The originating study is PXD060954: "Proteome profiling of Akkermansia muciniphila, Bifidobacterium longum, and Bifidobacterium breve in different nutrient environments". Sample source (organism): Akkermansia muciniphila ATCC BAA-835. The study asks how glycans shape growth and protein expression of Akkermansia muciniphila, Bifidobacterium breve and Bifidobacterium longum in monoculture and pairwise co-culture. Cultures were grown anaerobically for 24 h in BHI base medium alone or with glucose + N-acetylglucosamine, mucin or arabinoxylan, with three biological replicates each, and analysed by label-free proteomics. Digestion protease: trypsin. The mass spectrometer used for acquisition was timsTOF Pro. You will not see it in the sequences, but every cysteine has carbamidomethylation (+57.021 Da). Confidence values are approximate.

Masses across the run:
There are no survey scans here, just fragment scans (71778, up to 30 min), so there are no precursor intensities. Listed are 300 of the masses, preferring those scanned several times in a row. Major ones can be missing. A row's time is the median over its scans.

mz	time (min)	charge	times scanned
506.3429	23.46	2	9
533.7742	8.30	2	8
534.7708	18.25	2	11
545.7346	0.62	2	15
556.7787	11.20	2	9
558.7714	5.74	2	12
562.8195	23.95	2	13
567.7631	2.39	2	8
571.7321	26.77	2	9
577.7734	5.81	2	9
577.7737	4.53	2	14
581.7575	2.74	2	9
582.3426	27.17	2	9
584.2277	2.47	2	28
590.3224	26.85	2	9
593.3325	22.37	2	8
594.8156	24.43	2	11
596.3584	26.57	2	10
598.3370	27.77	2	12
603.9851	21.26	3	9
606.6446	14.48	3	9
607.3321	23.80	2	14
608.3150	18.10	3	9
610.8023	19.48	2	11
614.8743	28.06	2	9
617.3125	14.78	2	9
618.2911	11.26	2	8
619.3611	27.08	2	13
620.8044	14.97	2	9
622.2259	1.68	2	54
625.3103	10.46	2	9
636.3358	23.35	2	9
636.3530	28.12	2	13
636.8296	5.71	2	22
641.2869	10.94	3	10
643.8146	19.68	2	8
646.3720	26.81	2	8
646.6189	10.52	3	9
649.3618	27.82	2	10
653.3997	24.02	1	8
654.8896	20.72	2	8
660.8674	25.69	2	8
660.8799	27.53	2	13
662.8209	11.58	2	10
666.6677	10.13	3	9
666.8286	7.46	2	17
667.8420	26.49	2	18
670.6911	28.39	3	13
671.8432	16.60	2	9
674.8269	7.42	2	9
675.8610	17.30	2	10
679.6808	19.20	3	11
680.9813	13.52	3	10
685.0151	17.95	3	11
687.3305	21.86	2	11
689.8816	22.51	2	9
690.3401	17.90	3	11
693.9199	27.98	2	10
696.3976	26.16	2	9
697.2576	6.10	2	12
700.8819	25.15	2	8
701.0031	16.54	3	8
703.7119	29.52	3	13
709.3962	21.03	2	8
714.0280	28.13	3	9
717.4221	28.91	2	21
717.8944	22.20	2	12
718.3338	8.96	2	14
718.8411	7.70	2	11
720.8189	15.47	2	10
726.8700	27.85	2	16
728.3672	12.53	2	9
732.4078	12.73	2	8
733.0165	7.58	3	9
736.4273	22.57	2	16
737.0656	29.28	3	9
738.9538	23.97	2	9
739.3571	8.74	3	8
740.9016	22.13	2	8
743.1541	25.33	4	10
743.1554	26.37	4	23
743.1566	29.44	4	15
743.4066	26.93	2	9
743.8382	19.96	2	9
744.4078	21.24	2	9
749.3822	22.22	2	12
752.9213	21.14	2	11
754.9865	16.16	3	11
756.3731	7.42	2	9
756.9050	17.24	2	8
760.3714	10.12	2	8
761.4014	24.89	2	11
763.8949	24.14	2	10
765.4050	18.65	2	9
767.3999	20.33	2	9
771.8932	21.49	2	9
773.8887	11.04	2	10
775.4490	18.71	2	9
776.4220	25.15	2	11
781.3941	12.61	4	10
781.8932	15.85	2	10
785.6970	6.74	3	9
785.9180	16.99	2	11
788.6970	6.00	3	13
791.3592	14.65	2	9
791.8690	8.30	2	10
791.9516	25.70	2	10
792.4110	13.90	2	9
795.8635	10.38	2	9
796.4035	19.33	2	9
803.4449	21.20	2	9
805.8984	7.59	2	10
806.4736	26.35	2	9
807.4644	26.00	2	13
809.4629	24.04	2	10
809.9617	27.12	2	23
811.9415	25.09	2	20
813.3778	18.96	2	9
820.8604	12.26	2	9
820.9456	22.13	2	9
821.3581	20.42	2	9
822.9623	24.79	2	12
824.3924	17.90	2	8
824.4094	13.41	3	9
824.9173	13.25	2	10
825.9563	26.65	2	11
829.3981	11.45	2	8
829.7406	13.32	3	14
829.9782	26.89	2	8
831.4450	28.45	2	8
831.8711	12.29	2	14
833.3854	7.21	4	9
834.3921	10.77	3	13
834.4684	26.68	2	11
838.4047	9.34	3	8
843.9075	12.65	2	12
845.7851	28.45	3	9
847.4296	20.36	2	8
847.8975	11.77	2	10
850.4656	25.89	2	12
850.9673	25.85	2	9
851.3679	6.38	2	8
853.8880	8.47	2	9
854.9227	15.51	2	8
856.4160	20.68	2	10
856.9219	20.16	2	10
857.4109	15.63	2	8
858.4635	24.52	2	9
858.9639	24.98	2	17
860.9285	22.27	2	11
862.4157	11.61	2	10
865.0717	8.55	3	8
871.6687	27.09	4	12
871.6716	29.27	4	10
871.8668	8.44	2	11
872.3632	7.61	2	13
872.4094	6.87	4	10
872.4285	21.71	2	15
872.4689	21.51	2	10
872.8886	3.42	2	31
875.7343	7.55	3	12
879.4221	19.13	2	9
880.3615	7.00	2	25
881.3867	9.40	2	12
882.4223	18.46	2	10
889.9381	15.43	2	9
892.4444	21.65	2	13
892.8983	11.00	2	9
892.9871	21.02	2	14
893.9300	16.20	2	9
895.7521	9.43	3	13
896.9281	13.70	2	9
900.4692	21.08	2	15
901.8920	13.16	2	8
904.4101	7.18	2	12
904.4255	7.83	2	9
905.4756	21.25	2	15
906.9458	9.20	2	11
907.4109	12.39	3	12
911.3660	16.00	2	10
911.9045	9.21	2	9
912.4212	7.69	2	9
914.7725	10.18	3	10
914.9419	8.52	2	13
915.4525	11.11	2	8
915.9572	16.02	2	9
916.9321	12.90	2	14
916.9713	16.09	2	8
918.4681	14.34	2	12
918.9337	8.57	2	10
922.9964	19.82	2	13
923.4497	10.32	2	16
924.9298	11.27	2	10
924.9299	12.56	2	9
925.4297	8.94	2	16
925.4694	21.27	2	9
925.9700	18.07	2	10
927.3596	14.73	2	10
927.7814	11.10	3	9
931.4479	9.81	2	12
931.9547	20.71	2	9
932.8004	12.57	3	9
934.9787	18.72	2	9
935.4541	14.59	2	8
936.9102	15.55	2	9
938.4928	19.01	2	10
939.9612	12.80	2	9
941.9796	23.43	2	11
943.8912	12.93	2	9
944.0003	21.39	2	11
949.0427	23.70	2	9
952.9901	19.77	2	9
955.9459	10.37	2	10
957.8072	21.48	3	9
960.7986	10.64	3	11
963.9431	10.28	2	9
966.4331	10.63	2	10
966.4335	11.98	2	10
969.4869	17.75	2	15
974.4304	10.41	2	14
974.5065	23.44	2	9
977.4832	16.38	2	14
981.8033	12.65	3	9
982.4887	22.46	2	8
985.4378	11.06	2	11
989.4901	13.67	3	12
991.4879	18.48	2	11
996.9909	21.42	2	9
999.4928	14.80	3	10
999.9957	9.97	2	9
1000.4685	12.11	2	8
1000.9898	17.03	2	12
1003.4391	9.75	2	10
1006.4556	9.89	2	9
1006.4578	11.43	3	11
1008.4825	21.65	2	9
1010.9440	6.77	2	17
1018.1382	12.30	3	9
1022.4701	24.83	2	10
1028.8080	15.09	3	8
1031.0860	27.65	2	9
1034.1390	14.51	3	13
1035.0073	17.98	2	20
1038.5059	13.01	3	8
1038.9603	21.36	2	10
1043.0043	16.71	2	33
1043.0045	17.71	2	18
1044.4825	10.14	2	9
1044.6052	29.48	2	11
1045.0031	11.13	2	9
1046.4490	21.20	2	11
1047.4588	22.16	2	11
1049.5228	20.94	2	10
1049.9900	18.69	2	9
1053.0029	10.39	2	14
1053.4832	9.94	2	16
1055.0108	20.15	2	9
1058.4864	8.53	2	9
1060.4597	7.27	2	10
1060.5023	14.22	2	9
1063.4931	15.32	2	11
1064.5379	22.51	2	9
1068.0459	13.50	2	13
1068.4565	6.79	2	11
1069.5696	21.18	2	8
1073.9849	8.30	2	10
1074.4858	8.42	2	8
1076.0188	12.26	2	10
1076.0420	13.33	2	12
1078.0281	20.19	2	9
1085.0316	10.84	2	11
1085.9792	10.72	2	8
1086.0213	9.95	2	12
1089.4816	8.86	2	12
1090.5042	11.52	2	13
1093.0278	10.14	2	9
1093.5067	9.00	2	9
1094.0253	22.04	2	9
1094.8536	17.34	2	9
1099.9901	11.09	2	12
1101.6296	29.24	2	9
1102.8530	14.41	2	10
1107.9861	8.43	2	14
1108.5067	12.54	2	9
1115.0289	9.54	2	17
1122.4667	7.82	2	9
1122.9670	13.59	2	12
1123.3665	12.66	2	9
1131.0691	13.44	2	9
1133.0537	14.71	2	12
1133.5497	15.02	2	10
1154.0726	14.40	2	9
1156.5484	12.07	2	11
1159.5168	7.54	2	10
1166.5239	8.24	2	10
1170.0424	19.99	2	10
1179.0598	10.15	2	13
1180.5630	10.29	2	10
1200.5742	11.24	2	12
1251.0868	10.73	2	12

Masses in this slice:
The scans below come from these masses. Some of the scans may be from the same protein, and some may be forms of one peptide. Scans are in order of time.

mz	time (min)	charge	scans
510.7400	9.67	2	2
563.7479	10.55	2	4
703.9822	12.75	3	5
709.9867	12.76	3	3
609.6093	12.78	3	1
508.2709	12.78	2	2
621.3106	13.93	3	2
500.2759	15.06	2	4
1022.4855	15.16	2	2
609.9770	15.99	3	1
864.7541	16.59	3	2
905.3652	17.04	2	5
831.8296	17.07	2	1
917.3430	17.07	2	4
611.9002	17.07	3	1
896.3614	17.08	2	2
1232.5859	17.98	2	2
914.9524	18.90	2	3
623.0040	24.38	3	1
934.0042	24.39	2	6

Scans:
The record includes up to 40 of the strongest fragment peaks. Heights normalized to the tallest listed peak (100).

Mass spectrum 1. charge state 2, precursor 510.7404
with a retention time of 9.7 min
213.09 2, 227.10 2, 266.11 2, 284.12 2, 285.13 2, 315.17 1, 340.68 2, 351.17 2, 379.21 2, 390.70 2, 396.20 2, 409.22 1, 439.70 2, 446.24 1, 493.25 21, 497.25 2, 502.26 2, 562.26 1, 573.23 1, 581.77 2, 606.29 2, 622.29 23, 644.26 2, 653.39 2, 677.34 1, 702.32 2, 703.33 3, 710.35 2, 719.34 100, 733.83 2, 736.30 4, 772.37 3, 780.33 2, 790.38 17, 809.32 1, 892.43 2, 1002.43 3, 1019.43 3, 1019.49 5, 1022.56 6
Top candidate: ETAPENFGR [99%]
Fragment assignments:
213.09 2 <b2-H2O>, 227.10 2 <int PE>, 266.11 2 <none>, 284.12 2 <b3-H2O>, 285.13 2 <none>, 315.17 1 <none>, 340.68 2 <none>, 351.17 2 <y6-H2O++>, 379.21 2 <y3>, 390.70 2 <none>, 396.20 2 <none>, 409.22 1 <none>, 439.70 2 <none>, 446.24 1 <none>, 493.25 21 <y4>, 497.25 2 <none>, 502.26 2 <none>, 562.26 1 <none>, 573.23 1 <none>, 581.77 2 <none>, 606.29 2 <none>, 622.29 23 <y5>, 644.26 2 <none>, 653.39 2 <none>, 677.34 1 <none>, 702.32 2 <y6-NH3>, 703.33 3 <none>, 710.35 2 <none>, 719.34 100 <y6>, 733.83 2 <none>, 736.30 4 <none>, 772.37 3 <y7-H2O>, 780.33 2 <none>, 790.38 17 <y7>, 809.32 1 <none>, 892.43 2 <none>, 1002.43 3 <none>, 1019.43 3 <none>, 1019.49 5 <none>, 1022.56 6 <none>

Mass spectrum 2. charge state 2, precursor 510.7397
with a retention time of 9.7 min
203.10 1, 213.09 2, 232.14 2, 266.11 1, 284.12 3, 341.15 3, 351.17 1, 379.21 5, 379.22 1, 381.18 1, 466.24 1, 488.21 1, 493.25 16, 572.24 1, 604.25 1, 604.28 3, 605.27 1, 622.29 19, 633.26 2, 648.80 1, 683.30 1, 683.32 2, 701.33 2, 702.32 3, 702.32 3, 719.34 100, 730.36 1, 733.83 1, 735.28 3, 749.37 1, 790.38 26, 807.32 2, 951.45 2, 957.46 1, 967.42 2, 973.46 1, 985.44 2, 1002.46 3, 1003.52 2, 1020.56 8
The same precursor as scan 1 and at about the same time. Shared peaks include scan 1's y3, y4, y5, y6 and y7.
Top candidate: ETAPENFGR [99%]
Fragment assignments:
203.10 1 <a2>, 213.09 2 <b2-H2O>, 232.14 2 <y2>, 266.11 1 <none>, 284.12 3 <b3-H2O>, 341.15 3 <int PEN>, 351.17 1 <y6-H2O++>, 379.21 5 <y3>, 379.22 1 <none>, 381.18 1 <b4-H2O>, 466.24 1 <none>, 488.21 1 <none>, 493.25 16 <y4>, 572.24 1 <none>, 604.25 1 <none>, 604.28 3 <y5-H2O>, 605.27 1 <y5-NH3>, 622.29 19 <y5>, 633.26 2 <none>, 648.80 1 <none>, 683.30 1 <none>, 683.32 2 <none>, 701.33 2 <y6-H2O>, 702.32 3 <y6-NH3>, 702.32 3 <none>, 719.34 100 <y6>, 730.36 1 <none>, 733.83 1 <none>, 735.28 3 <none>, 749.37 1 <none>, 790.38 26 <y7>, 807.32 2 <none>, 951.45 2 <none>, 957.46 1 <none>, 967.42 2 <none>, 973.46 1 <none>, 985.44 2 <none>, 1002.46 3 <none>, 1003.52 2 <none>, 1020.56 8 <none>

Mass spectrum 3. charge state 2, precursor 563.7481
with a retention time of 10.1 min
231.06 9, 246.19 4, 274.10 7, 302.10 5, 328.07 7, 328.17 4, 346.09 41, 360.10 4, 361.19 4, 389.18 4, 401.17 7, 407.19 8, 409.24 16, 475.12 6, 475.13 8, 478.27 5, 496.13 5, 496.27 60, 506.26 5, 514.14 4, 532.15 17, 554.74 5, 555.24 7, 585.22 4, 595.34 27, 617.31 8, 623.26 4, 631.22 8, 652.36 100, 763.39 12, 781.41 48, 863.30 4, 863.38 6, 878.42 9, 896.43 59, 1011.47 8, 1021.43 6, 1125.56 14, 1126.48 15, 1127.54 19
Top candidate: DDDEGVSYVK [99%]
Fragment assignments:
231.06 9 <b2>, 246.19 4 <y2>, 274.10 7 <none>, 302.10 5 <int DEG>, 328.07 7 <b3-H2O>, 328.17 4 <none>, 346.09 41 <b3>, 360.10 4 <int DDE>, 361.19 4 <none>, 389.18 4 <none>, 401.17 7 <none>, 407.19 8 <int GVSY>, 409.24 16 <y3>, 475.12 6 <none>, 475.13 8 <b4>, 478.27 5 <y4-H2O>, 496.13 5 <none>, 496.27 60 <y4>, 506.26 5 <none>, 514.14 4 <b5-H2O>, 532.15 17 <b5>, 554.74 5 <precursor-H2O++>, 555.24 7 <precursor-NH3++>, 585.22 4 <none>, 595.34 27 <y5>, 617.31 8 <none>, 623.26 4 <none>, 631.22 8 <b6>, 652.36 100 <y6>, 763.39 12 <y7-H2O>, 781.41 48 <y7>, 863.30 4 <b8-H2O>, 863.38 6 <none>, 878.42 9 <y8-H2O>, 896.43 59 <y8>, 1011.47 8 <y9>, 1021.43 6 <none>, 1125.56 14 <none>, 1126.48 15 <precursor>, 1127.54 19 <none>

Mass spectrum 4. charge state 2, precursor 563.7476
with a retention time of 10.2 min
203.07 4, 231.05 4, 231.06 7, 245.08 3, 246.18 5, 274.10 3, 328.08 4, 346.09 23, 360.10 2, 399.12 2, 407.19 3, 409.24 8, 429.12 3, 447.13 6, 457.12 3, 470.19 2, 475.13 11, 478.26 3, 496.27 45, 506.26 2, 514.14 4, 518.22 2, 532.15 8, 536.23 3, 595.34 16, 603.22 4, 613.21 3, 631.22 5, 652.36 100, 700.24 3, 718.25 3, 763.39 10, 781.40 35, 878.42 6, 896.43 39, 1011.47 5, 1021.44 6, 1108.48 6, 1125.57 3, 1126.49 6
The same precursor as scan 3 and at about the same time. The peaks in common include scan 3's y2, y3, y4, y5, y6, y7, y8 and y9.
Top candidate: DDDEGVSYVK [99%]
Fragment assignments:
203.07 4 <a2>, 231.05 4 <none>, 231.06 7 <b2>, 245.08 3 <none>, 246.18 5 <y2>, 274.10 3 <none>, 328.08 4 <b3-H2O>, 346.09 23 <b3>, 360.10 2 <int DDE>, 399.12 2 <none>, 407.19 3 <int GVSY>, 409.24 8 <y3>, 429.12 3 <none>, 447.13 6 <a4>, 457.12 3 <b4-H2O>, 470.19 2 <none>, 475.13 11 <b4>, 478.26 3 <y4-H2O>, 496.27 45 <y4>, 506.26 2 <none>, 514.14 4 <b5-H2O>, 518.22 2 <none>, 532.15 8 <b5>, 536.23 3 <none>, 595.34 16 <y5>, 603.22 4 <a6>, 613.21 3 <b6-H2O>, 631.22 5 <b6>, 652.36 100 <y6>, 700.24 3 <b7-H2O>, 718.25 3 <b7>, 763.39 10 <y7-H2O>, 781.40 35 <y7>, 878.42 6 <y8-H2O>, 896.43 39 <y8>, 1011.47 5 <y9>, 1021.44 6 <none>, 1108.48 6 <none>, 1125.57 3 <none>, 1126.49 6 <precursor>

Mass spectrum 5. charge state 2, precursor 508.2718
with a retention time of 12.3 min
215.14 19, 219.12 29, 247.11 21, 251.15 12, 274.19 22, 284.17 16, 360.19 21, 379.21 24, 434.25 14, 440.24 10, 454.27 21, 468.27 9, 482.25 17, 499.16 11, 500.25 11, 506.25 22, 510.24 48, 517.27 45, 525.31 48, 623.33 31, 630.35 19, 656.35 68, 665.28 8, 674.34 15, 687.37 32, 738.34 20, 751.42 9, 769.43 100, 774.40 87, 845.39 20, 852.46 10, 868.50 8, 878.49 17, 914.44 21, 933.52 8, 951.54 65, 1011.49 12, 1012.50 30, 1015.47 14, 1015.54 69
Top candidate: M[Oxidation]VLMAGLHK [99%]
Fragment assignments:
215.14 19 <none>, 219.12 29 <a2>, 247.11 21 <b2>, 251.15 12 <none>, 274.19 22 <none>, 284.17 16 <y2>, 360.19 21 <b3>, 379.21 24 <int AGLH>, 434.25 14 <none>, 440.24 10 <none>, 454.27 21 <y4>, 468.27 9 <none>, 482.25 17 <none>, 499.16 11 <none>, 500.25 11 <none>, 506.25 22 <none>, 510.24 48 <none>, 517.27 45 <none>, 525.31 48 <y5>, 623.33 31 <none>, 630.35 19 <none>, 656.35 68 <y6>, 665.28 8 <none>, 674.34 15 <none>, 687.37 32 <none>, 738.34 20 <none>, 751.42 9 <none>, 769.43 100 <y7>, 774.40 87 <none>, 845.39 20 <none>, 852.46 10 <none>, 868.50 8 <y8>, 878.49 17 <none>, 914.44 21 <none>, 933.52 8 <none>, 951.54 65 <none>, 1011.49 12 <none>, 1012.50 30 <none>, 1015.47 14 <none>, 1015.54 69 <precursor>

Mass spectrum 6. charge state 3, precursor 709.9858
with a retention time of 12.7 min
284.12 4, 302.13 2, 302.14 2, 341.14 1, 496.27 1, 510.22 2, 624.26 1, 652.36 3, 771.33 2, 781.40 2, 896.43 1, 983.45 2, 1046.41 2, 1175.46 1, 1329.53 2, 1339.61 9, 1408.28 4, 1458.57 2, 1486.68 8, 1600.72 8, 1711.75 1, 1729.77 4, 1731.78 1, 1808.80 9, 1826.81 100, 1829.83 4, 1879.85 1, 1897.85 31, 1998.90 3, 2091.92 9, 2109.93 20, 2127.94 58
Compared with scan 3, this peptide measures about 1001.45 Da heavier. The peaks in common include that scan's y4, y6, y7 and y8.
Top candidate: ETAPENFGRDDDEGVSYVK [99%]
Fragment assignments:
284.12 4 <b3-H2O>, 302.13 2 <b3>, 302.14 2 <none>, 341.14 1 <int PEN>, 496.27 1 <y4>, 510.22 2 <b5-H2O>, 624.26 1 <b6-H2O>, 652.36 3 <y6>, 771.33 2 <b7-H2O>, 781.40 2 <y7>, 896.43 1 <y8>, 983.45 2 <none>, 1046.41 2 <none>, 1175.46 1 <none>, 1329.53 2 <b12-H2O>, 1339.61 9 <y12>, 1408.28 4 <none>, 1458.57 2 <b13-H2O>, 1486.68 8 <y13>, 1600.72 8 <y14>, 1711.75 1 <y15-H2O>, 1729.77 4 <y15>, 1731.78 1 <none>, 1808.80 9 <y16-H2O>, 1826.81 100 <y16>, 1829.83 4 <none>, 1879.85 1 <y17-H2O>, 1897.85 31 <y17>, 1998.90 3 <y18>, 2091.92 9 <none>, 2109.93 20 <none>, 2127.94 58 <precursor>

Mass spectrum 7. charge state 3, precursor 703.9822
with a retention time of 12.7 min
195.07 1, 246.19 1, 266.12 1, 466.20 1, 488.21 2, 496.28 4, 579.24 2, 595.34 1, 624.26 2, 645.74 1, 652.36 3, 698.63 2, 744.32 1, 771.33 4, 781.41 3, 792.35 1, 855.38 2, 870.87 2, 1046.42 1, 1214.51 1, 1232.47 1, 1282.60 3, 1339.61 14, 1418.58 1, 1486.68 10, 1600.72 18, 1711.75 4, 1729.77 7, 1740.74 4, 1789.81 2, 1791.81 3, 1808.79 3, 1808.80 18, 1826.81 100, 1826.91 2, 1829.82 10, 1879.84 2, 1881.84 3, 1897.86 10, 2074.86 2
Against scan 6, the neutral mass is about 18.01 Da lighter. Shared peaks include that scan's y6, y7, y12, y13, y14, y15, y16 and y17.
Top candidate: [Glu->pyro-Glu]-ETAPENFGRDDDEGVSYVK [70%]
Fragment assignments:
195.07 1 <none>, 246.19 1 <none>, 266.12 1 <b3-H2O>, 466.20 1 <none>, 488.21 2 <int PENF>, 496.28 4 <y4>, 579.24 2 <none>, 595.34 1 <none>, 624.26 2 <b6>, 645.74 1 <none>, 652.36 3 <y6>, 698.63 2 <none>, 744.32 1 <none>, 771.33 4 <b7>, 781.41 3 <y7>, 792.35 1 <y14-NH3++>, 855.38 2 <none>, 870.87 2 <none>, 1046.42 1 <none>, 1214.51 1 <b11>, 1232.47 1 <none>, 1282.60 3 <y11>, 1339.61 14 <y12>, 1418.58 1 <none>, 1486.68 10 <y13>, 1600.72 18 <y14>, 1711.75 4 <y15-H2O>, 1729.77 7 <y15>, 1740.74 4 <none>, 1789.81 2 <none>, 1791.81 3 <none>, 1808.79 3 <none>, 1808.80 18 <y16-H2O>, 1826.81 100 <y16>, 1826.91 2 <none>, 1829.82 10 <none>, 1879.84 2 <y17-H2O>, 1881.84 3 <none>, 1897.86 10 <y17>, 2074.86 2 <none>

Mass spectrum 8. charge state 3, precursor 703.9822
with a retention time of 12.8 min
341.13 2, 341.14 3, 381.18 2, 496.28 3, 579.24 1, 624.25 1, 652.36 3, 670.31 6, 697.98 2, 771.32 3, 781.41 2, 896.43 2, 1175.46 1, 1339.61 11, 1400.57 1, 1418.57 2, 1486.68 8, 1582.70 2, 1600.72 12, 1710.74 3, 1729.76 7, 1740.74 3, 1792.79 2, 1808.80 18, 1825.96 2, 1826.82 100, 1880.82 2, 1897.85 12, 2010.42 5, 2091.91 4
Relative to scan 6, the neutral mass is about 18.01 Da lighter. Shared peaks include that scan's y7, y8, y12, y13, y14, y15, y16 and y17.
Top candidate: [Glu->pyro-Glu]-ETAPENFGRDDDEGVSYVK [70%]
Fragment assignments:
341.13 2 <none>, 341.14 3 <int PEN>, 381.18 2 <b4>, 496.28 3 <y4>, 579.24 1 <none>, 624.25 1 <none>, 652.36 3 <y6>, 670.31 6 <y12++>, 697.98 2 <precursor-H2O+++>, 771.32 3 <b7>, 781.41 2 <y7>, 896.43 2 <y8>, 1175.46 1 <none>, 1339.61 11 <y12>, 1400.57 1 <none>, 1418.57 2 <none>, 1486.68 8 <y13>, 1582.70 2 <y14-H2O>, 1600.72 12 <y14>, 1710.74 3 <none>, 1729.76 7 <y15>, 1740.74 3 <none>, 1792.79 2 <none>, 1808.80 18 <y16-H2O>, 1825.96 2 <none>, 1826.82 100 <y16>, 1880.82 2 <y17-NH3>, 1897.85 12 <y17>, 2010.42 5 <none>, 2091.91 4 <none>

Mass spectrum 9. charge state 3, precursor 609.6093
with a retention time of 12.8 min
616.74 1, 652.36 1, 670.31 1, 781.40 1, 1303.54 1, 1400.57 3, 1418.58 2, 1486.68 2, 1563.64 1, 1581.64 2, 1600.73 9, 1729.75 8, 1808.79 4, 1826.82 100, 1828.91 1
Relative to scan 6, this peptide measures about 301.13 Da lighter. Recurring here: scan 6's y6, y7, y13, y14 and y15.
Top candidate: PENFGRDDDEGVSYVK [99%]
Fragment assignments:
616.74 1 <b11++>, 652.36 1 <y6>, 670.31 1 <y12++>, 781.40 1 <y7>, 1303.54 1 <none>, 1400.57 3 <b13-H2O>, 1418.58 2 <b13>, 1486.68 2 <y13>, 1563.64 1 <b14-H2O>, 1581.64 2 <b14>, 1600.73 9 <y14>, 1729.75 8 <y15>, 1808.79 4 <none>, 1826.82 100 <precursor>, 1828.91 1 <none>

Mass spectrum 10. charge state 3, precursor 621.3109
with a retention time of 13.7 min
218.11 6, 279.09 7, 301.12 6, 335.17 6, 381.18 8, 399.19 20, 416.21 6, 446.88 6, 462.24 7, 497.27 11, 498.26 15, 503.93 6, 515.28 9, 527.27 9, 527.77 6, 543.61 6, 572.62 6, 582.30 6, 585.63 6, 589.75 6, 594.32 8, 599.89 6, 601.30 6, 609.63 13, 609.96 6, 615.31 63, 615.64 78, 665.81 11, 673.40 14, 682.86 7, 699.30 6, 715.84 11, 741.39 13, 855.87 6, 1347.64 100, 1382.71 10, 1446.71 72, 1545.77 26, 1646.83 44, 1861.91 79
Top candidate: QSTVVFM[Oxidation]ENHGVITGAR [90%]
Fragment assignments:
218.11 6 <none>, 279.09 7 <none>, 301.12 6 <none>, 335.17 6 <none>, 381.18 8 <none>, 399.19 20 <b4-NH3>, 416.21 6 <b4>, 446.88 6 <none>, 462.24 7 <none>, 497.27 11 <b5-H2O>, 498.26 15 <b5-NH3>, 503.93 6 <none>, 515.28 9 <b5>, 527.27 9 <y10++>, 527.77 6 <none>, 543.61 6 <none>, 572.62 6 <none>, 582.30 6 <none>, 585.63 6 <none>, 589.75 6 <none>, 594.32 8 <none>, 599.89 6 <none>, 601.30 6 <none>, 609.63 13 <none>, 609.96 6 <none>, 615.31 63 <precursor-H2O+++>, 615.64 78 <precursor-NH3+++>, 665.81 11 <y12-NH3++>, 673.40 14 <y7>, 682.86 7 <none>, 699.30 6 <none>, 715.84 11 <none>, 741.39 13 <none>, 855.87 6 <none>, 1347.64 100 <y12>, 1382.71 10 <y13-CH4SO>, 1446.71 72 <y13>, 1545.77 26 <y14>, 1646.83 44 <y15>, 1861.91 79 <precursor>

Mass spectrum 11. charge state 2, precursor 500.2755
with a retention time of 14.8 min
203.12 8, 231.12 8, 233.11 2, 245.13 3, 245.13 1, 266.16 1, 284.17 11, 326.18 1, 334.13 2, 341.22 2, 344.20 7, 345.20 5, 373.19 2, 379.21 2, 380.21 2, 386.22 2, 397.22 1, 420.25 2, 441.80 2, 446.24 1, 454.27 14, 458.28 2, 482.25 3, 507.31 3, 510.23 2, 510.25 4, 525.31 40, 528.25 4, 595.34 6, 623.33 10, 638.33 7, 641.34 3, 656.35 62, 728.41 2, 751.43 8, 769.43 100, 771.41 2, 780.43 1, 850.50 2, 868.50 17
Compared with scan 5, the neutral mass is about 15.99 Da lighter. Shared peaks include that scan's y2, y4, y5, y6, y7 and y8. Shifted by that mass: that scan's b2 to 231.12, b3 to 344.20.
Top candidate: MVLMAGLHK [99%]
Fragment assignments:
203.12 8 <a2>, 231.12 8 <b2>, 233.11 2 <none>, 245.13 3 <none>, 245.13 1 <none>, 266.16 1 <none>, 284.17 11 <y2>, 326.18 1 <none>, 334.13 2 <none>, 341.22 2 <none>, 344.20 7 <b3>, 345.20 5 <none>, 373.19 2 <int LMAG>, 379.21 2 <int AGLH>, 380.21 2 <none>, 386.22 2 <none>, 397.22 1 <none>, 420.25 2 <none>, 441.80 2 <none>, 446.24 1 <none>, 454.27 14 <y4>, 458.28 2 <none>, 482.25 3 <none>, 507.31 3 <none>, 510.23 2 <none>, 510.25 4 <none>, 525.31 40 <y5>, 528.25 4 <none>, 595.34 6 <none>, 623.33 10 <none>, 638.33 7 <none>, 641.34 3 <none>, 656.35 62 <y6>, 728.41 2 <none>, 751.43 8 <none>, 769.43 100 <y7>, 771.41 2 <none>, 780.43 1 <none>, 850.50 2 <none>, 868.50 17 <y8>

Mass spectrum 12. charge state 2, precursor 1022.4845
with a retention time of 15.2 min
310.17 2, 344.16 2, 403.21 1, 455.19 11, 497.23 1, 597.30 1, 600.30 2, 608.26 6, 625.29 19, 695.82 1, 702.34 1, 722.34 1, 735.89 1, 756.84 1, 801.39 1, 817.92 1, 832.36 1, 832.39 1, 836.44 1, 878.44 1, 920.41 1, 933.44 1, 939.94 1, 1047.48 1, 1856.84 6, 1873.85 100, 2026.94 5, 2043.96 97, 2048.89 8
Top candidate: AVPDNQPLYNTETYAGYK [90%]
Fragment assignments:
310.17 2 <y2>, 344.16 2 <none>, 403.21 1 <none>, 455.19 11 <int PDNQ>, 497.23 1 <b5>, 597.30 1 <a6>, 600.30 2 <none>, 608.26 6 <b6-NH3>, 625.29 19 <b6>, 695.82 1 <none>, 702.34 1 <y6>, 722.34 1 <b7>, 735.89 1 <none>, 756.84 1 <none>, 801.39 1 <none>, 817.92 1 <none>, 832.36 1 <none>, 832.39 1 <none>, 836.44 1 <none>, 878.44 1 <none>, 920.41 1 <none>, 933.44 1 <none>, 939.94 1 <none>, 1047.48 1 <none>, 1856.84 6 <y16-NH3>, 1873.85 100 <y16>, 2026.94 5 <none>, 2043.96 97 <precursor>, 2048.89 8 <none>

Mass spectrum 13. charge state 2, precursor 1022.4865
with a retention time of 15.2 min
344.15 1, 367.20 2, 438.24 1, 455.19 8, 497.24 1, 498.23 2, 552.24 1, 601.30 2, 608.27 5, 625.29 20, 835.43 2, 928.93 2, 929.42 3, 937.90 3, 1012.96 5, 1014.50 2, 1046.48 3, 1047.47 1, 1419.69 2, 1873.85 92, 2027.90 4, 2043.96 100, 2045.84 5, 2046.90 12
The same precursor as scan 12 and at about the same time. Recurring here: scan 12's b5, b6 and y16.
Top candidate: AVPDNQPLYNTETYAGYK [90%]
Fragment assignments:
344.15 1 <none>, 367.20 2 <y3>, 438.24 1 <y4>, 455.19 8 <int PDNQ>, 497.24 1 <b5>, 498.23 2 <none>, 552.24 1 <int PDNQP>, 601.30 2 <y5>, 608.27 5 <b6-NH3>, 625.29 20 <b6>, 835.43 2 <b8>, 928.93 2 <y16-NH3++>, 929.42 3 <y16-NH3++ iso1>, 937.90 3 <none>, 1012.96 5 <none>, 1014.50 2 <none>, 1046.48 3 <y9>, 1047.47 1 <none>, 1419.69 2 <y12>, 1873.85 92 <y16>, 2027.90 4 <none>, 2043.96 100 <precursor>, 2045.84 5 <none>, 2046.90 12 <none>

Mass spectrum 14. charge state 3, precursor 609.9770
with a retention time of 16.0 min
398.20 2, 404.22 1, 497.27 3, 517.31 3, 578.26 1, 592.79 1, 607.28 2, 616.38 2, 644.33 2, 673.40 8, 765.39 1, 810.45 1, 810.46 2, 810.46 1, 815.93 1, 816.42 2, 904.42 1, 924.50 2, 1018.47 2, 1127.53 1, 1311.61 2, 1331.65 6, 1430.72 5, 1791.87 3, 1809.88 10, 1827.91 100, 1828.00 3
Top candidate: QS[Dehydrated]TVVFMENHGVITGAR [70%] or QST[Dehydrated]VVFMENHGVITGAR [20%]
Fragment assignments (best match):
398.20 2 <b4>, 404.22 1 <y4>, 497.27 3 <b5>, 517.31 3 <y5>, 578.26 1 <b10++>, 592.79 1 <y11++>, 607.28 2 <none>, 616.38 2 <y6>, 644.33 2 <b6>, 673.40 8 <y7>, 765.39 1 <y14++>, 810.45 1 <none>, 810.46 2 <y8>, 810.46 1 <none>, 815.93 1 <y15++>, 816.42 2 <y15++ iso1>, 904.42 1 <b8>, 924.50 2 <y9>, 1018.47 2 <b9>, 1127.53 1 <none>, 1311.61 2 <b12>, 1331.65 6 <y12>, 1430.72 5 <y13>, 1791.87 3 <none>, 1809.88 10 <none>, 1827.91 100 <precursor>, 1828.00 3 <none>

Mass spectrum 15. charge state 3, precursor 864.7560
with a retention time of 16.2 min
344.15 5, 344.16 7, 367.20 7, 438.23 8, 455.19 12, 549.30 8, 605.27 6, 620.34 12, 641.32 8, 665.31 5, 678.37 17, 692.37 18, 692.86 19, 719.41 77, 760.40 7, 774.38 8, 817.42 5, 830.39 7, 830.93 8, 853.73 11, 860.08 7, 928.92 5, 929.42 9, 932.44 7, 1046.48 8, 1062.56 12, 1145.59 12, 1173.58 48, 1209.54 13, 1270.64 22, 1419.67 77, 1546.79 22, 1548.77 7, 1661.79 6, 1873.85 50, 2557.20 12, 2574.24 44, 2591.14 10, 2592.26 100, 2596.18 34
Compared with scan 13, this peptide measures about 548.29 Da heavier. The peaks in common include scan 13's y3, y4, y9, y12 and y16. Shifted by that mass: that scan's b6 to 1173.58 (b11 here).
Top candidate: KSIGYAVPDNQPLYNTETYAGYK [99%]
Fragment assignments:
344.15 5 <none>, 344.16 7 <none>, 367.20 7 <y3>, 438.23 8 <y4>, 455.19 12 <int PDNQ>, 549.30 8 <b5>, 605.27 6 <y10++>, 620.34 12 <b6>, 641.32 8 <none>, 665.31 5 <none>, 678.37 17 <none>, 692.37 18 <b13++>, 692.86 19 <none>, 719.41 77 <b7>, 760.40 7 <none>, 774.38 8 <y13++>, 817.42 5 <none>, 830.39 7 <none>, 830.93 8 <b15++>, 853.73 11 <none>, 860.08 7 <none>, 928.92 5 <y16-NH3++>, 929.42 9 <y16-NH3++ iso1>, 932.44 7 <y8>, 1046.48 8 <y9>, 1062.56 12 <none>, 1145.59 12 <a11>, 1173.58 48 <b11>, 1209.54 13 <y10>, 1270.64 22 <b12>, 1419.67 77 <y12>, 1546.79 22 <b14>, 1548.77 7 <none>, 1661.79 6 <y14>, 1873.85 50 <y16>, 2557.20 12 <none>, 2574.24 44 <none>, 2591.14 10 <none>, 2592.26 100 <precursor>, 2596.18 34 <none>

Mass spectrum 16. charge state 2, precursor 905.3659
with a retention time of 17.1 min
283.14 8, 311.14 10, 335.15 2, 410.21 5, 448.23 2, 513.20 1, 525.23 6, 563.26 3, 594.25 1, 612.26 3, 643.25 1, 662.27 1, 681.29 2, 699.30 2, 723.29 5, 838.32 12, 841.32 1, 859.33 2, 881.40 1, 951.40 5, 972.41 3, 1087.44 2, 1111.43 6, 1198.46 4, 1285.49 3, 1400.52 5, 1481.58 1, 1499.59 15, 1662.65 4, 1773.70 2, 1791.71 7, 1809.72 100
Top candidate: FYVDSSCIDCDLCR [99%]
Fragment assignments:
283.14 8 <a2>, 311.14 10 <b2>, 335.15 2 <y2>, 410.21 5 <b3>, 448.23 2 <y3>, 513.20 1 <none>, 525.23 6 <b4>, 563.26 3 <y4>, 594.25 1 <b5-H2O>, 612.26 3 <b5>, 643.25 1 <y10++>, 662.27 1 <none>, 681.29 2 <b6-H2O>, 699.30 2 <b6>, 723.29 5 <y5>, 838.32 12 <y6>, 841.32 1 <b7-H2O>, 859.33 2 <b7>, 881.40 1 <none>, 951.40 5 <y7>, 972.41 3 <b8>, 1087.44 2 <b9>, 1111.43 6 <y8>, 1198.46 4 <y9>, 1285.49 3 <y10>, 1400.52 5 <y11>, 1481.58 1 <y12-H2O>, 1499.59 15 <y12>, 1662.65 4 <y13>, 1773.70 2 <none>, 1791.71 7 <none>, 1809.72 100 <precursor>

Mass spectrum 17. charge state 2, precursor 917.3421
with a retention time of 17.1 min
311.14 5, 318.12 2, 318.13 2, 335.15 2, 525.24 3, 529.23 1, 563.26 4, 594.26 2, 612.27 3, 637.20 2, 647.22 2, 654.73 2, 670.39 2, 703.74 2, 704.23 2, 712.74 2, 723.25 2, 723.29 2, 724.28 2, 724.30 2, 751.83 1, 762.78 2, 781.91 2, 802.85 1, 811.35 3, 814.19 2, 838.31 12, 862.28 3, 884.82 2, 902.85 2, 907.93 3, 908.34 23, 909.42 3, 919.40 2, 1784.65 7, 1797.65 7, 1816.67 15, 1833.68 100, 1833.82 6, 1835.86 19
Against scan 16, this peptide measures about 23.95 Da heavier. The peaks in common include scan 16's b2, b4, b5, y2, y4 and y5. Moved by the same mass: that scan's y6 to 862.28.
Top candidate: FYVDSSCIDCDLCR plus an aluminium ion in place of three protons (+23.958 Da), site not determined [90%]
Fragment assignments:
311.14 5 <b2>, 318.12 2 <y2-NH3>, 318.13 2 <none>, 335.15 2 <y2>, 525.24 3 <b4>, 529.23 1 <none>, 563.26 4 <y4>, 594.26 2 <b5-H2O>, 612.27 3 <b5>, 637.20 2 <none>, 647.22 2 <none>, 654.73 2 <none>, 670.39 2 <none>, 703.74 2 <y11-H2O++>, 704.23 2 <y11-NH3++>, 712.74 2 <y11++>, 723.25 2 <none>, 723.29 2 <y5>, 724.28 2 <none>, 724.30 2 <none>, 751.83 1 <none>, 762.78 2 <none>, 781.91 2 <none>, 802.85 1 <none>, 811.35 3 <none>, 814.19 2 <none>, 838.31 12 <none>, 862.28 3 <y6>, 884.82 2 <none>, 902.85 2 <none>, 907.93 3 <none>, 908.34 23 <precursor-H2O++>, 909.42 3 <none>, 919.40 2 <none>, 1784.65 7 <none>, 1797.65 7 <none>, 1816.67 15 <none>, 1833.68 100 <precursor>, 1833.82 6 <none>, 1835.86 19 <none>

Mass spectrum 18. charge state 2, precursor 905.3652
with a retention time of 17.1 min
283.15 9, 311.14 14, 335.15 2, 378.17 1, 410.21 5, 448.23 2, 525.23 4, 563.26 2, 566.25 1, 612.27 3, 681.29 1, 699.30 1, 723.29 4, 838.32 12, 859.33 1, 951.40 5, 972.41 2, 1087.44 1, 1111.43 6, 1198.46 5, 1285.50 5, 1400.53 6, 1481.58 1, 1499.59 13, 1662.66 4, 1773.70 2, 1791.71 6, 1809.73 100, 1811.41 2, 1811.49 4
Same precursor as scan 16 and at about the same time. Recurring here: scan 16's y6, y7, y8, y9, y10, y11, y12 and y13.
Top candidate: FYVDSSCIDCDLCR [99%]
Fragment assignments:
283.15 9 <a2>, 311.14 14 <b2>, 335.15 2 <y2>, 378.17 1 <int YVD>, 410.21 5 <b3>, 448.23 2 <y3>, 525.23 4 <b4>, 563.26 2 <y4>, 566.25 1 <none>, 612.27 3 <b5>, 681.29 1 <b6-H2O>, 699.30 1 <b6>, 723.29 4 <y5>, 838.32 12 <y6>, 859.33 1 <b7>, 951.40 5 <y7>, 972.41 2 <b8>, 1087.44 1 <b9>, 1111.43 6 <y8>, 1198.46 5 <y9>, 1285.50 5 <y10>, 1400.53 6 <y11>, 1481.58 1 <y12-H2O>, 1499.59 13 <y12>, 1662.66 4 <y13>, 1773.70 2 <none>, 1791.71 6 <none>, 1809.73 100 <precursor>, 1811.41 2 <none>, 1811.49 4 <none>

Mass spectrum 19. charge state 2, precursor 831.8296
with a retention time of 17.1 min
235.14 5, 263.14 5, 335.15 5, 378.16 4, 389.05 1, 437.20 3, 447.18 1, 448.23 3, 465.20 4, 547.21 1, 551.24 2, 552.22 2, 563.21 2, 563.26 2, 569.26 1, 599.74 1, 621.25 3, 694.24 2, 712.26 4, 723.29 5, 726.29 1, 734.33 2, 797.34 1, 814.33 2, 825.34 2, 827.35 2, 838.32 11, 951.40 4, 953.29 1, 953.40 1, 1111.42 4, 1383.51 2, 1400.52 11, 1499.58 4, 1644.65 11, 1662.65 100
Against scan 18, this peptide measures about 147.07 Da lighter. Recurring here: scan 18's y3, y4, y5, y6, y7, y8, y11 and y12. Moved by the same mass: scan 18's b3 to 263.14 (b2 here), b4 to 378.16 (b3 here), b5 to 465.20 (b4 here), b6 to 552.22 (b5 here), b7 to 712.26 (b6 here).
Top candidate: YVDSSCIDCDLCR [99%]
Fragment assignments:
235.14 5 <a2>, 263.14 5 <b2>, 335.15 5 <y2>, 378.16 4 <b3>, 389.05 1 <none>, 437.20 3 <none>, 447.18 1 <b4-H2O>, 448.23 3 <y3>, 465.20 4 <b4>, 547.21 1 <y8-H2O++>, 551.24 2 <none>, 552.22 2 <b5>, 563.21 2 <none>, 563.26 2 <y4>, 569.26 1 <none>, 599.74 1 <y9++>, 621.25 3 <none>, 694.24 2 <b6-H2O>, 712.26 4 <b6>, 723.29 5 <y5>, 726.29 1 <none>, 734.33 2 <none>, 797.34 1 <none>, 814.33 2 <none>, 825.34 2 <b7>, 827.35 2 <none>, 838.32 11 <y6>, 951.40 4 <y7>, 953.29 1 <none>, 953.40 1 <none>, 1111.42 4 <y8>, 1383.51 2 <y11-NH3>, 1400.52 11 <y11>, 1499.58 4 <y12>, 1644.65 11 <none>, 1662.65 100 <precursor>

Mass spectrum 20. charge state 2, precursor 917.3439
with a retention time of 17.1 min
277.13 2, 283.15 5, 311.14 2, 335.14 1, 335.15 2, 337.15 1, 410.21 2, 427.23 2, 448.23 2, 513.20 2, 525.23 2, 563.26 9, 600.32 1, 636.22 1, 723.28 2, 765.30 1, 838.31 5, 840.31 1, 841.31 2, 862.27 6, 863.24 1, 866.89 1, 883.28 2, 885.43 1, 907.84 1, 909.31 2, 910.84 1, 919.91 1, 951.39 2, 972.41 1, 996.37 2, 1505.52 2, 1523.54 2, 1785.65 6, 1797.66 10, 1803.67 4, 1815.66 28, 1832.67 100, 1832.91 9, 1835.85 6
Same precursor as scan 17 and at about the same time. A modification may sit on another residue here, which would move the fragments between the two sites. Recurring here: that scan's b2, y2, y4 and y5.
Top candidate: FYVDSSCIDCDLCR with an aluminium ion in place of three protons (+23.958 Da) (unlocalised) [90%]
Fragment assignments:
277.13 2 <none>, 283.15 5 <a2>, 311.14 2 <b2>, 335.14 1 <none>, 335.15 2 <y2>, 337.15 1 <none>, 410.21 2 <b3>, 427.23 2 <none>, 448.23 2 <y3>, 513.20 2 <none>, 525.23 2 <none>, 563.26 9 <y4>, 600.32 1 <none>, 636.22 1 <b5>, 723.28 2 <y5>, 765.30 1 <none>, 838.31 5 <y6>, 840.31 1 <none>, 841.31 2 <none>, 862.27 6 <none>, 863.24 1 <none>, 866.89 1 <none>, 883.28 2 <b7>, 885.43 1 <none>, 907.84 1 <none>, 909.31 2 <none>, 910.84 1 <none>, 919.91 1 <none>, 951.39 2 <y7>, 972.41 1 <none>, 996.37 2 <b8>, 1505.52 2 <y12-H2O>, 1523.54 2 <y12>, 1785.65 6 <none>, 1797.66 10 <none>, 1803.67 4 <none>, 1815.66 28 <none>, 1832.67 100 <none>, 1832.91 9 <none>, 1835.85 6 <none>

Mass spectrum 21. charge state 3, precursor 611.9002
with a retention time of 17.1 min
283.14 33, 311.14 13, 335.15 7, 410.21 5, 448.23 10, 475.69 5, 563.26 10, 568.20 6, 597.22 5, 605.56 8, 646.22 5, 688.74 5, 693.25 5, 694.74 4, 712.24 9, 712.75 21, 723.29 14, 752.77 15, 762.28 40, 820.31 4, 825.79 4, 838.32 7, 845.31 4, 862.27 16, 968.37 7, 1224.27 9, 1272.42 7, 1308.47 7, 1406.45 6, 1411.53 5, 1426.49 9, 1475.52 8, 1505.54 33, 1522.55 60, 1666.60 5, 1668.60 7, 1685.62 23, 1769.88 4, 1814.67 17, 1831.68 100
The same neutral mass as scan 20, at another charge and at about the same time. A modification may sit on another residue here, which would move the fragments between the two sites. Shared peaks include that scan's b2, b3, y2, y3, y4 and y5.
Top candidate: FYVDSSCIDCDLCR and an aluminium ion in place of three protons (+23.958 Da), position not fixed by the fragments [90%]
Fragment assignments:
283.14 33 <a2>, 311.14 13 <b2>, 335.15 7 <y2>, 410.21 5 <b3>, 448.23 10 <y3>, 475.69 5 <none>, 563.26 10 <y4>, 568.20 6 <y8++>, 597.22 5 <none>, 605.56 8 <none>, 646.22 5 <y10-H2O++>, 688.74 5 <none>, 693.25 5 <none>, 694.74 4 <none>, 712.24 9 <none>, 712.75 21 <y11++>, 723.29 14 <y5>, 752.77 15 <none>, 762.28 40 <y12++>, 820.31 4 <none>, 825.79 4 <none>, 838.32 7 <none>, 845.31 4 <none>, 862.27 16 <y6>, 968.37 7 <none>, 1224.27 9 <none>, 1272.42 7 <none>, 1308.47 7 <none>, 1406.45 6 <y11-H2O>, 1411.53 5 <none>, 1426.49 9 <none>, 1475.52 8 <none>, 1505.54 33 <y12-H2O>, 1522.55 60 <none>, 1666.60 5 <none>, 1668.60 7 <y13-H2O>, 1685.62 23 <none>, 1769.88 4 <none>, 1814.67 17 <none>, 1831.68 100 <none>

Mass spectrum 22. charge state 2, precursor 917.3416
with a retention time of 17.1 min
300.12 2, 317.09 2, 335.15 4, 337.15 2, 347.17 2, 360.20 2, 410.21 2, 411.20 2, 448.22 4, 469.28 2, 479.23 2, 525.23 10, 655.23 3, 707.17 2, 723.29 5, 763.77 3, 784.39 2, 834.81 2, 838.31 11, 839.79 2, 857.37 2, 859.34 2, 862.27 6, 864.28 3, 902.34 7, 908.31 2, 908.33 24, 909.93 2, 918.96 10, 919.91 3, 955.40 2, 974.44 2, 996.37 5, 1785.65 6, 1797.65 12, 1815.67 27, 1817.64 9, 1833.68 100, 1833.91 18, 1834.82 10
Top candidate: FYVDSSCIDCDLCR, carrying an aluminium ion in place of three protons (+23.958 Da) at an undetermined site [40%]
Fragment assignments:
300.12 2 <none>, 317.09 2 <none>, 335.15 4 <y2>, 337.15 2 <none>, 347.17 2 <none>, 360.20 2 <none>, 410.21 2 <b3>, 411.20 2 <none>, 448.22 4 <none>, 469.28 2 <none>, 479.23 2 <none>, 525.23 10 <b4>, 655.23 3 <y10++>, 707.17 2 <none>, 723.29 5 <y5>, 763.77 3 <none>, 784.39 2 <none>, 834.81 2 <y13-H2O++>, 838.31 11 <none>, 839.79 2 <none>, 857.37 2 <none>, 859.34 2 <b7>, 862.27 6 <y6>, 864.28 3 <none>, 902.34 7 <none>, 908.31 2 <none>, 908.33 24 <precursor-H2O++>, 909.93 2 <none>, 918.96 10 <none>, 919.91 3 <none>, 955.40 2 <none>, 974.44 2 <none>, 996.37 5 <none>, 1785.65 6 <none>, 1797.65 12 <none>, 1815.67 27 <none>, 1817.64 9 <none>, 1833.68 100 <precursor>, 1833.91 18 <none>, 1834.82 10 <none>

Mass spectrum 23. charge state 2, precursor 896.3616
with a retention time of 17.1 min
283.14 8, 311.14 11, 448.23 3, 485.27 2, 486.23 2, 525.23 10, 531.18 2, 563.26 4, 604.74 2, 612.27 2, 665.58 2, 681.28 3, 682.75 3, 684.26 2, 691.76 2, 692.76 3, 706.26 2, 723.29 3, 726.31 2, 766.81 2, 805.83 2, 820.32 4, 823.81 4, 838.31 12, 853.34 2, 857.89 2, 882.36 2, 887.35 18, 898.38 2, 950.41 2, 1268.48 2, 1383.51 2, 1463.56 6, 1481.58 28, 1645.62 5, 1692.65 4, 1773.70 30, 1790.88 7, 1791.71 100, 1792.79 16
Against scan 18, the neutral mass is about 18.01 Da lighter. Recurring here: that scan's b2, b4, b5, y3, y4, y5 and y6. Shifted by that mass: scan 18's b6 to 681.28, y12 to 1481.58.
Top candidate: FYVDSS[Dehydrated]CIDCDLCR [70%] or FYVDSSCID[Dehydrated]CDLCR [15%]
Fragment assignments (best match):
283.14 8 <a2>, 311.14 11 <b2>, 448.23 3 <y3>, 485.27 2 <none>, 486.23 2 <none>, 525.23 10 <b4>, 531.18 2 <none>, 563.26 4 <y4>, 604.74 2 <none>, 612.27 2 <b5>, 665.58 2 <none>, 681.28 3 <b6>, 682.75 3 <y11-H2O++>, 684.26 2 <none>, 691.76 2 <y11++>, 692.76 3 <none>, 706.26 2 <y5-NH3>, 723.29 3 <y5>, 726.31 2 <none>, 766.81 2 <none>, 805.83 2 <none>, 820.32 4 <y6-H2O>, 823.81 4 <none>, 838.31 12 <y6>, 853.34 2 <none>, 857.89 2 <none>, 882.36 2 <none>, 887.35 18 <precursor-H2O++>, 898.38 2 <none>, 950.41 2 <none>, 1268.48 2 <none>, 1383.51 2 <none>, 1463.56 6 <y12-H2O>, 1481.58 28 <y12>, 1645.62 5 <none>, 1692.65 4 <none>, 1773.70 30 <none>, 1790.88 7 <none>, 1791.71 100 <precursor>, 1792.79 16 <none>

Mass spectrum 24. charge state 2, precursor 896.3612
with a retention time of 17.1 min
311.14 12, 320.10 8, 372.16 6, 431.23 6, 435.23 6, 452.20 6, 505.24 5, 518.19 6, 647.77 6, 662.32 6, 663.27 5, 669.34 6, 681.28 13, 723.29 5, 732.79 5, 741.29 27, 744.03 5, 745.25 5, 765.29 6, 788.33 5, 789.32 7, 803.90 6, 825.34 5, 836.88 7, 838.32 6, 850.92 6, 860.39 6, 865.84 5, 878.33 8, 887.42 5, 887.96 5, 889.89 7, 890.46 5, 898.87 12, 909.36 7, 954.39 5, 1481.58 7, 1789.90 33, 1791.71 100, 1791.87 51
Top candidate: FYVDSS[Dehydrated]CIDCDLCR [15%] or FYVDS[Dehydrated]SCIDCDLCR [15%] or FYVD[Dehydrated]SSCIDCDLCR [10%]
Fragment assignments (best match):
311.14 12 <b2>, 320.10 8 <none>, 372.16 6 <none>, 431.23 6 <none>, 435.23 6 <none>, 452.20 6 <none>, 505.24 5 <none>, 518.19 6 <none>, 647.77 6 <none>, 662.32 6 <none>, 663.27 5 <b6-H2O>, 669.34 6 <none>, 681.28 13 <b6>, 723.29 5 <y5>, 732.79 5 <y12-NH3++>, 741.29 27 <y12++>, 744.03 5 <none>, 745.25 5 <none>, 765.29 6 <none>, 788.33 5 <none>, 789.32 7 <none>, 803.90 6 <none>, 825.34 5 <none>, 836.88 7 <none>, 838.32 6 <y6>, 850.92 6 <none>, 860.39 6 <none>, 865.84 5 <none>, 878.33 8 <none>, 887.42 5 <none>, 887.96 5 <none>, 889.89 7 <none>, 890.46 5 <none>, 898.87 12 <none>, 909.36 7 <none>, 954.39 5 <b8>, 1481.58 7 <y12>, 1789.90 33 <none>, 1791.71 100 <precursor>, 1791.87 51 <none>

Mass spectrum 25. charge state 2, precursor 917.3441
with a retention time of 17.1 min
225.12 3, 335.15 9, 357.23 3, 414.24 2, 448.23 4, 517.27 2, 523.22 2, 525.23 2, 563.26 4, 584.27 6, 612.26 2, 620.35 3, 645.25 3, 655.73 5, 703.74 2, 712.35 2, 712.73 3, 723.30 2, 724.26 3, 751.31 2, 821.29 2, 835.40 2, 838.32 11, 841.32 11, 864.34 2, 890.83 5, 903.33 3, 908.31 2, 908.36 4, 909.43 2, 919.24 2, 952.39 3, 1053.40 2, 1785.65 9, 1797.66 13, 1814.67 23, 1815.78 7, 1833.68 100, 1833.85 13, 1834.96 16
The same neutral mass and time as scan 20, whose y2, y3, y4, y5 and y6 recur. So this is probably the same peptide, though this scan can't settle it alone.
Top candidate: no confident match

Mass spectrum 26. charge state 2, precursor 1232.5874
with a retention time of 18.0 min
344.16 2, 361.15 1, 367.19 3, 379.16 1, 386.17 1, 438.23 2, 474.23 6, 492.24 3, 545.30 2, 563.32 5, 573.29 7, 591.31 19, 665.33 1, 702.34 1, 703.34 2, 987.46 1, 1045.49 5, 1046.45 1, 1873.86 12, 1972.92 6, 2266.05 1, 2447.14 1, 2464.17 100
Relative to scan 15, this peptide measures about 128.09 Da lighter. The peaks in common include scan 15's y3, y4 and y16. Moved by the same mass: scan 15's b6 to 492.24 (b5 here), b7 to 591.31 (b6 here), b11 to 1045.49 (b10 here).
Top candidate: SIGYAVPDNQPLYNTETYAGYK [90%]
Fragment assignments:
344.16 2 <none>, 361.15 1 <none>, 367.19 3 <y3>, 379.16 1 <int YNT>, 386.17 1 <none>, 438.23 2 <y4>, 474.23 6 <b5-H2O>, 492.24 3 <b5>, 545.30 2 <none>, 563.32 5 <a6>, 573.29 7 <b6-H2O>, 591.31 19 <b6>, 665.33 1 <none>, 702.34 1 <y6>, 703.34 2 <none>, 987.46 1 <none>, 1045.49 5 <b10>, 1046.45 1 <none>, 1873.86 12 <y16>, 1972.92 6 <y17>, 2266.05 1 <none>, 2447.14 1 <none>, 2464.17 100 <precursor>

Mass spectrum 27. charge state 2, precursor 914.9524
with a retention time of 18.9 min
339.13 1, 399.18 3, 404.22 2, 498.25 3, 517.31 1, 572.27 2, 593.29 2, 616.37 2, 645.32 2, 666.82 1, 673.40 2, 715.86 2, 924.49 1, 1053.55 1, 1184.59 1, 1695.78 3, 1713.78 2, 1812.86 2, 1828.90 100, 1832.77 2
Top candidate: [Gln->pyro-Glu]-QSTVVFMENHGVITGAR [90%]
Fragment assignments:
339.13 1 <none>, 399.18 3 <b4>, 404.22 2 <y4>, 498.25 3 <b5>, 517.31 1 <y5>, 572.27 2 <none>, 593.29 2 <none>, 616.37 2 <y6>, 645.32 2 <b6>, 666.82 1 <none>, 673.40 2 <y7>, 715.86 2 <y13++>, 924.49 1 <y9>, 1053.55 1 <y10>, 1184.59 1 <y11>, 1695.78 3 <none>, 1713.78 2 <none>, 1812.86 2 <none>, 1828.90 100 <precursor>, 1832.77 2 <none>

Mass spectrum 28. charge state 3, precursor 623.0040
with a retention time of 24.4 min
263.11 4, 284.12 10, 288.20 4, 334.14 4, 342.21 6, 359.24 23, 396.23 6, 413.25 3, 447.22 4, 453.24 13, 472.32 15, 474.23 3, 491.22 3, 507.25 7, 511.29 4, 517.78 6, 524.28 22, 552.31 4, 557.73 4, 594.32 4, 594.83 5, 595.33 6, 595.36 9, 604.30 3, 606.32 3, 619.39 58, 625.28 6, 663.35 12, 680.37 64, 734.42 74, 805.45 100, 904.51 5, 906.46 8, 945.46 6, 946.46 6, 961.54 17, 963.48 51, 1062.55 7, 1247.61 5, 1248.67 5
Top candidate: APLNQVGPEGVADFLAIR [99%]
Fragment assignments:
263.11 4 <none>, 284.12 10 <int GPE>, 288.20 4 <y2>, 334.14 4 <int ADF>, 342.21 6 <y3-NH3>, 359.24 23 <y3>, 396.23 6 <b4>, 413.25 3 <none>, 447.22 4 <int ADFL>, 453.24 13 <none>, 472.32 15 <y4>, 474.23 3 <none>, 491.22 3 <none>, 507.25 7 <b5-NH3>, 511.29 4 <none>, 517.78 6 <none>, 524.28 22 <b5>, 552.31 4 <int PLNQV>, 557.73 4 <none>, 594.32 4 <y11++>, 594.83 5 <none>, 595.33 6 <none>, 595.36 9 <none>, 604.30 3 <none>, 606.32 3 <b6-NH3>, 619.39 58 <y5>, 625.28 6 <none>, 663.35 12 <b7-NH3>, 680.37 64 <b7>, 734.42 74 <y6>, 805.45 100 <y7>, 904.51 5 <y8>, 906.46 8 <b9>, 945.46 6 <b10-H2O>, 946.46 6 <b10-NH3>, 961.54 17 <y9>, 963.48 51 <b10>, 1062.55 7 <b11>, 1247.61 5 <none>, 1248.67 5 <none>

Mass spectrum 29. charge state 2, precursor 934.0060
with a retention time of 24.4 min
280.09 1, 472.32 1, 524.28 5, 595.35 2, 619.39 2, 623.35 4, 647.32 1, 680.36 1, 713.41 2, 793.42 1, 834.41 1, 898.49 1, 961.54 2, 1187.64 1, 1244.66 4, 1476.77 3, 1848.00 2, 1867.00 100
The same neutral mass as scan 28, in a different charge state and at about the same time. Shared peaks include scan 28's b5, b7, y4, y5 and y9.
Top candidate: APLNQVGPEGVADFLAIR [90%]
Fragment assignments:
280.09 1 <none>, 472.32 1 <y4>, 524.28 5 <b5>, 595.35 2 <a6>, 619.39 2 <y5>, 623.35 4 <b6>, 647.32 1 <none>, 680.36 1 <b7>, 713.41 2 <none>, 793.42 1 <y15++>, 834.41 1 <none>, 898.49 1 <y17++>, 961.54 2 <y9>, 1187.64 1 <y11>, 1244.66 4 <y12>, 1476.77 3 <none>, 1848.00 2 <none>, 1867.00 100 <precursor>

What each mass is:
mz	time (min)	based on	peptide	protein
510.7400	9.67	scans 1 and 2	ETAPENFGR	Putative ferredoxin (B2UNL9)
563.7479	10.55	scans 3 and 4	DDDEGVSYVK	Putative ferredoxin (B2UNL9)
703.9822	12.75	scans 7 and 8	[Glu->pyro-Glu]-ETAPENFGRDDDEGVSYVK (uncertain)	Putative ferredoxin (B2UNL9), if the peptide is right
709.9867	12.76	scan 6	ETAPENFGRDDDEGVSYVK	Putative ferredoxin (B2UNL9)
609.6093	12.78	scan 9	PENFGRDDDEGVSYVK	Putative ferredoxin (B2UNL9)
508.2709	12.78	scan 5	M[Oxidation]VLMAGLHK	Class II aldolase/adducin family protein (B2UN36)
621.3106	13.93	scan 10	QSTVVFM[Oxidation]ENHGVITGAR	Class II aldolase/adducin family protein (B2UN36)
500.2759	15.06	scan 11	MVLMAGLHK	Class II aldolase/adducin family protein (B2UN36)
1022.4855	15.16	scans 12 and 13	AVPDNQPLYNTETYAGYK	Class II aldolase/adducin family protein (B2UN36)
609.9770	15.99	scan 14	QS[Dehydrated]TVVFMENHGVITGAR (site uncertain)	Class II aldolase/adducin family protein (B2UN36)
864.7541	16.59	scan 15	KSIGYAVPDNQPLYNTETYAGYK	Class II aldolase/adducin family protein (B2UN36)
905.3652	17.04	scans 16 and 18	FYVDSSCIDCDLCR	Putative ferredoxin (B2UNL9)
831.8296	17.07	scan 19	YVDSSCIDCDLCR	Putative ferredoxin (B2UNL9)
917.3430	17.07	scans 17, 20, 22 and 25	FYVDSSCIDCDLCR with an aluminium ion in place of three protons (+23.958 Da) (unlocalised)	Putative ferredoxin (B2UNL9)
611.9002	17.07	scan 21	FYVDSSCIDCDLCR with an aluminium ion in place of three protons (+23.958 Da); the site is not settled	Putative ferredoxin (B2UNL9)
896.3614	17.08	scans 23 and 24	FYVDSS[Dehydrated]CIDCDLCR (site uncertain)	Putative ferredoxin (B2UNL9)
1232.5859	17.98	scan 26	SIGYAVPDNQPLYNTETYAGYK	Class II aldolase/adducin family protein (B2UN36)
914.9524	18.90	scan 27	[Gln->pyro-Glu]-QSTVVFMENHGVITGAR	Class II aldolase/adducin family protein (B2UN36)
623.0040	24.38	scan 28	APLNQVGPEGVADFLAIR	Class II aldolase/adducin family protein (B2UN36)
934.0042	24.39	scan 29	APLNQVGPEGVADFLAIR	Class II aldolase/adducin family protein (B2UN36)

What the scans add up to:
- Scans 1, 2, 3, 4, 6, 9, 16, 17, 18, 19, 20, 21 and 23: 6 peptides of Putative ferredoxin (Amuc_1922, B2UNL9). These scans cover residues 16-48 of its 77 residues. Scans 7, 8, 22 and 24 may belong here too.
- Scans 5, 10, 11, 12, 13, 14, 15, 26, 27, 28 and 29: 6 peptides of Class II aldolase/adducin family protein (Amuc_1829, B2UN36). These scans cover residues 182-198 and 216-265 of its 271 residues.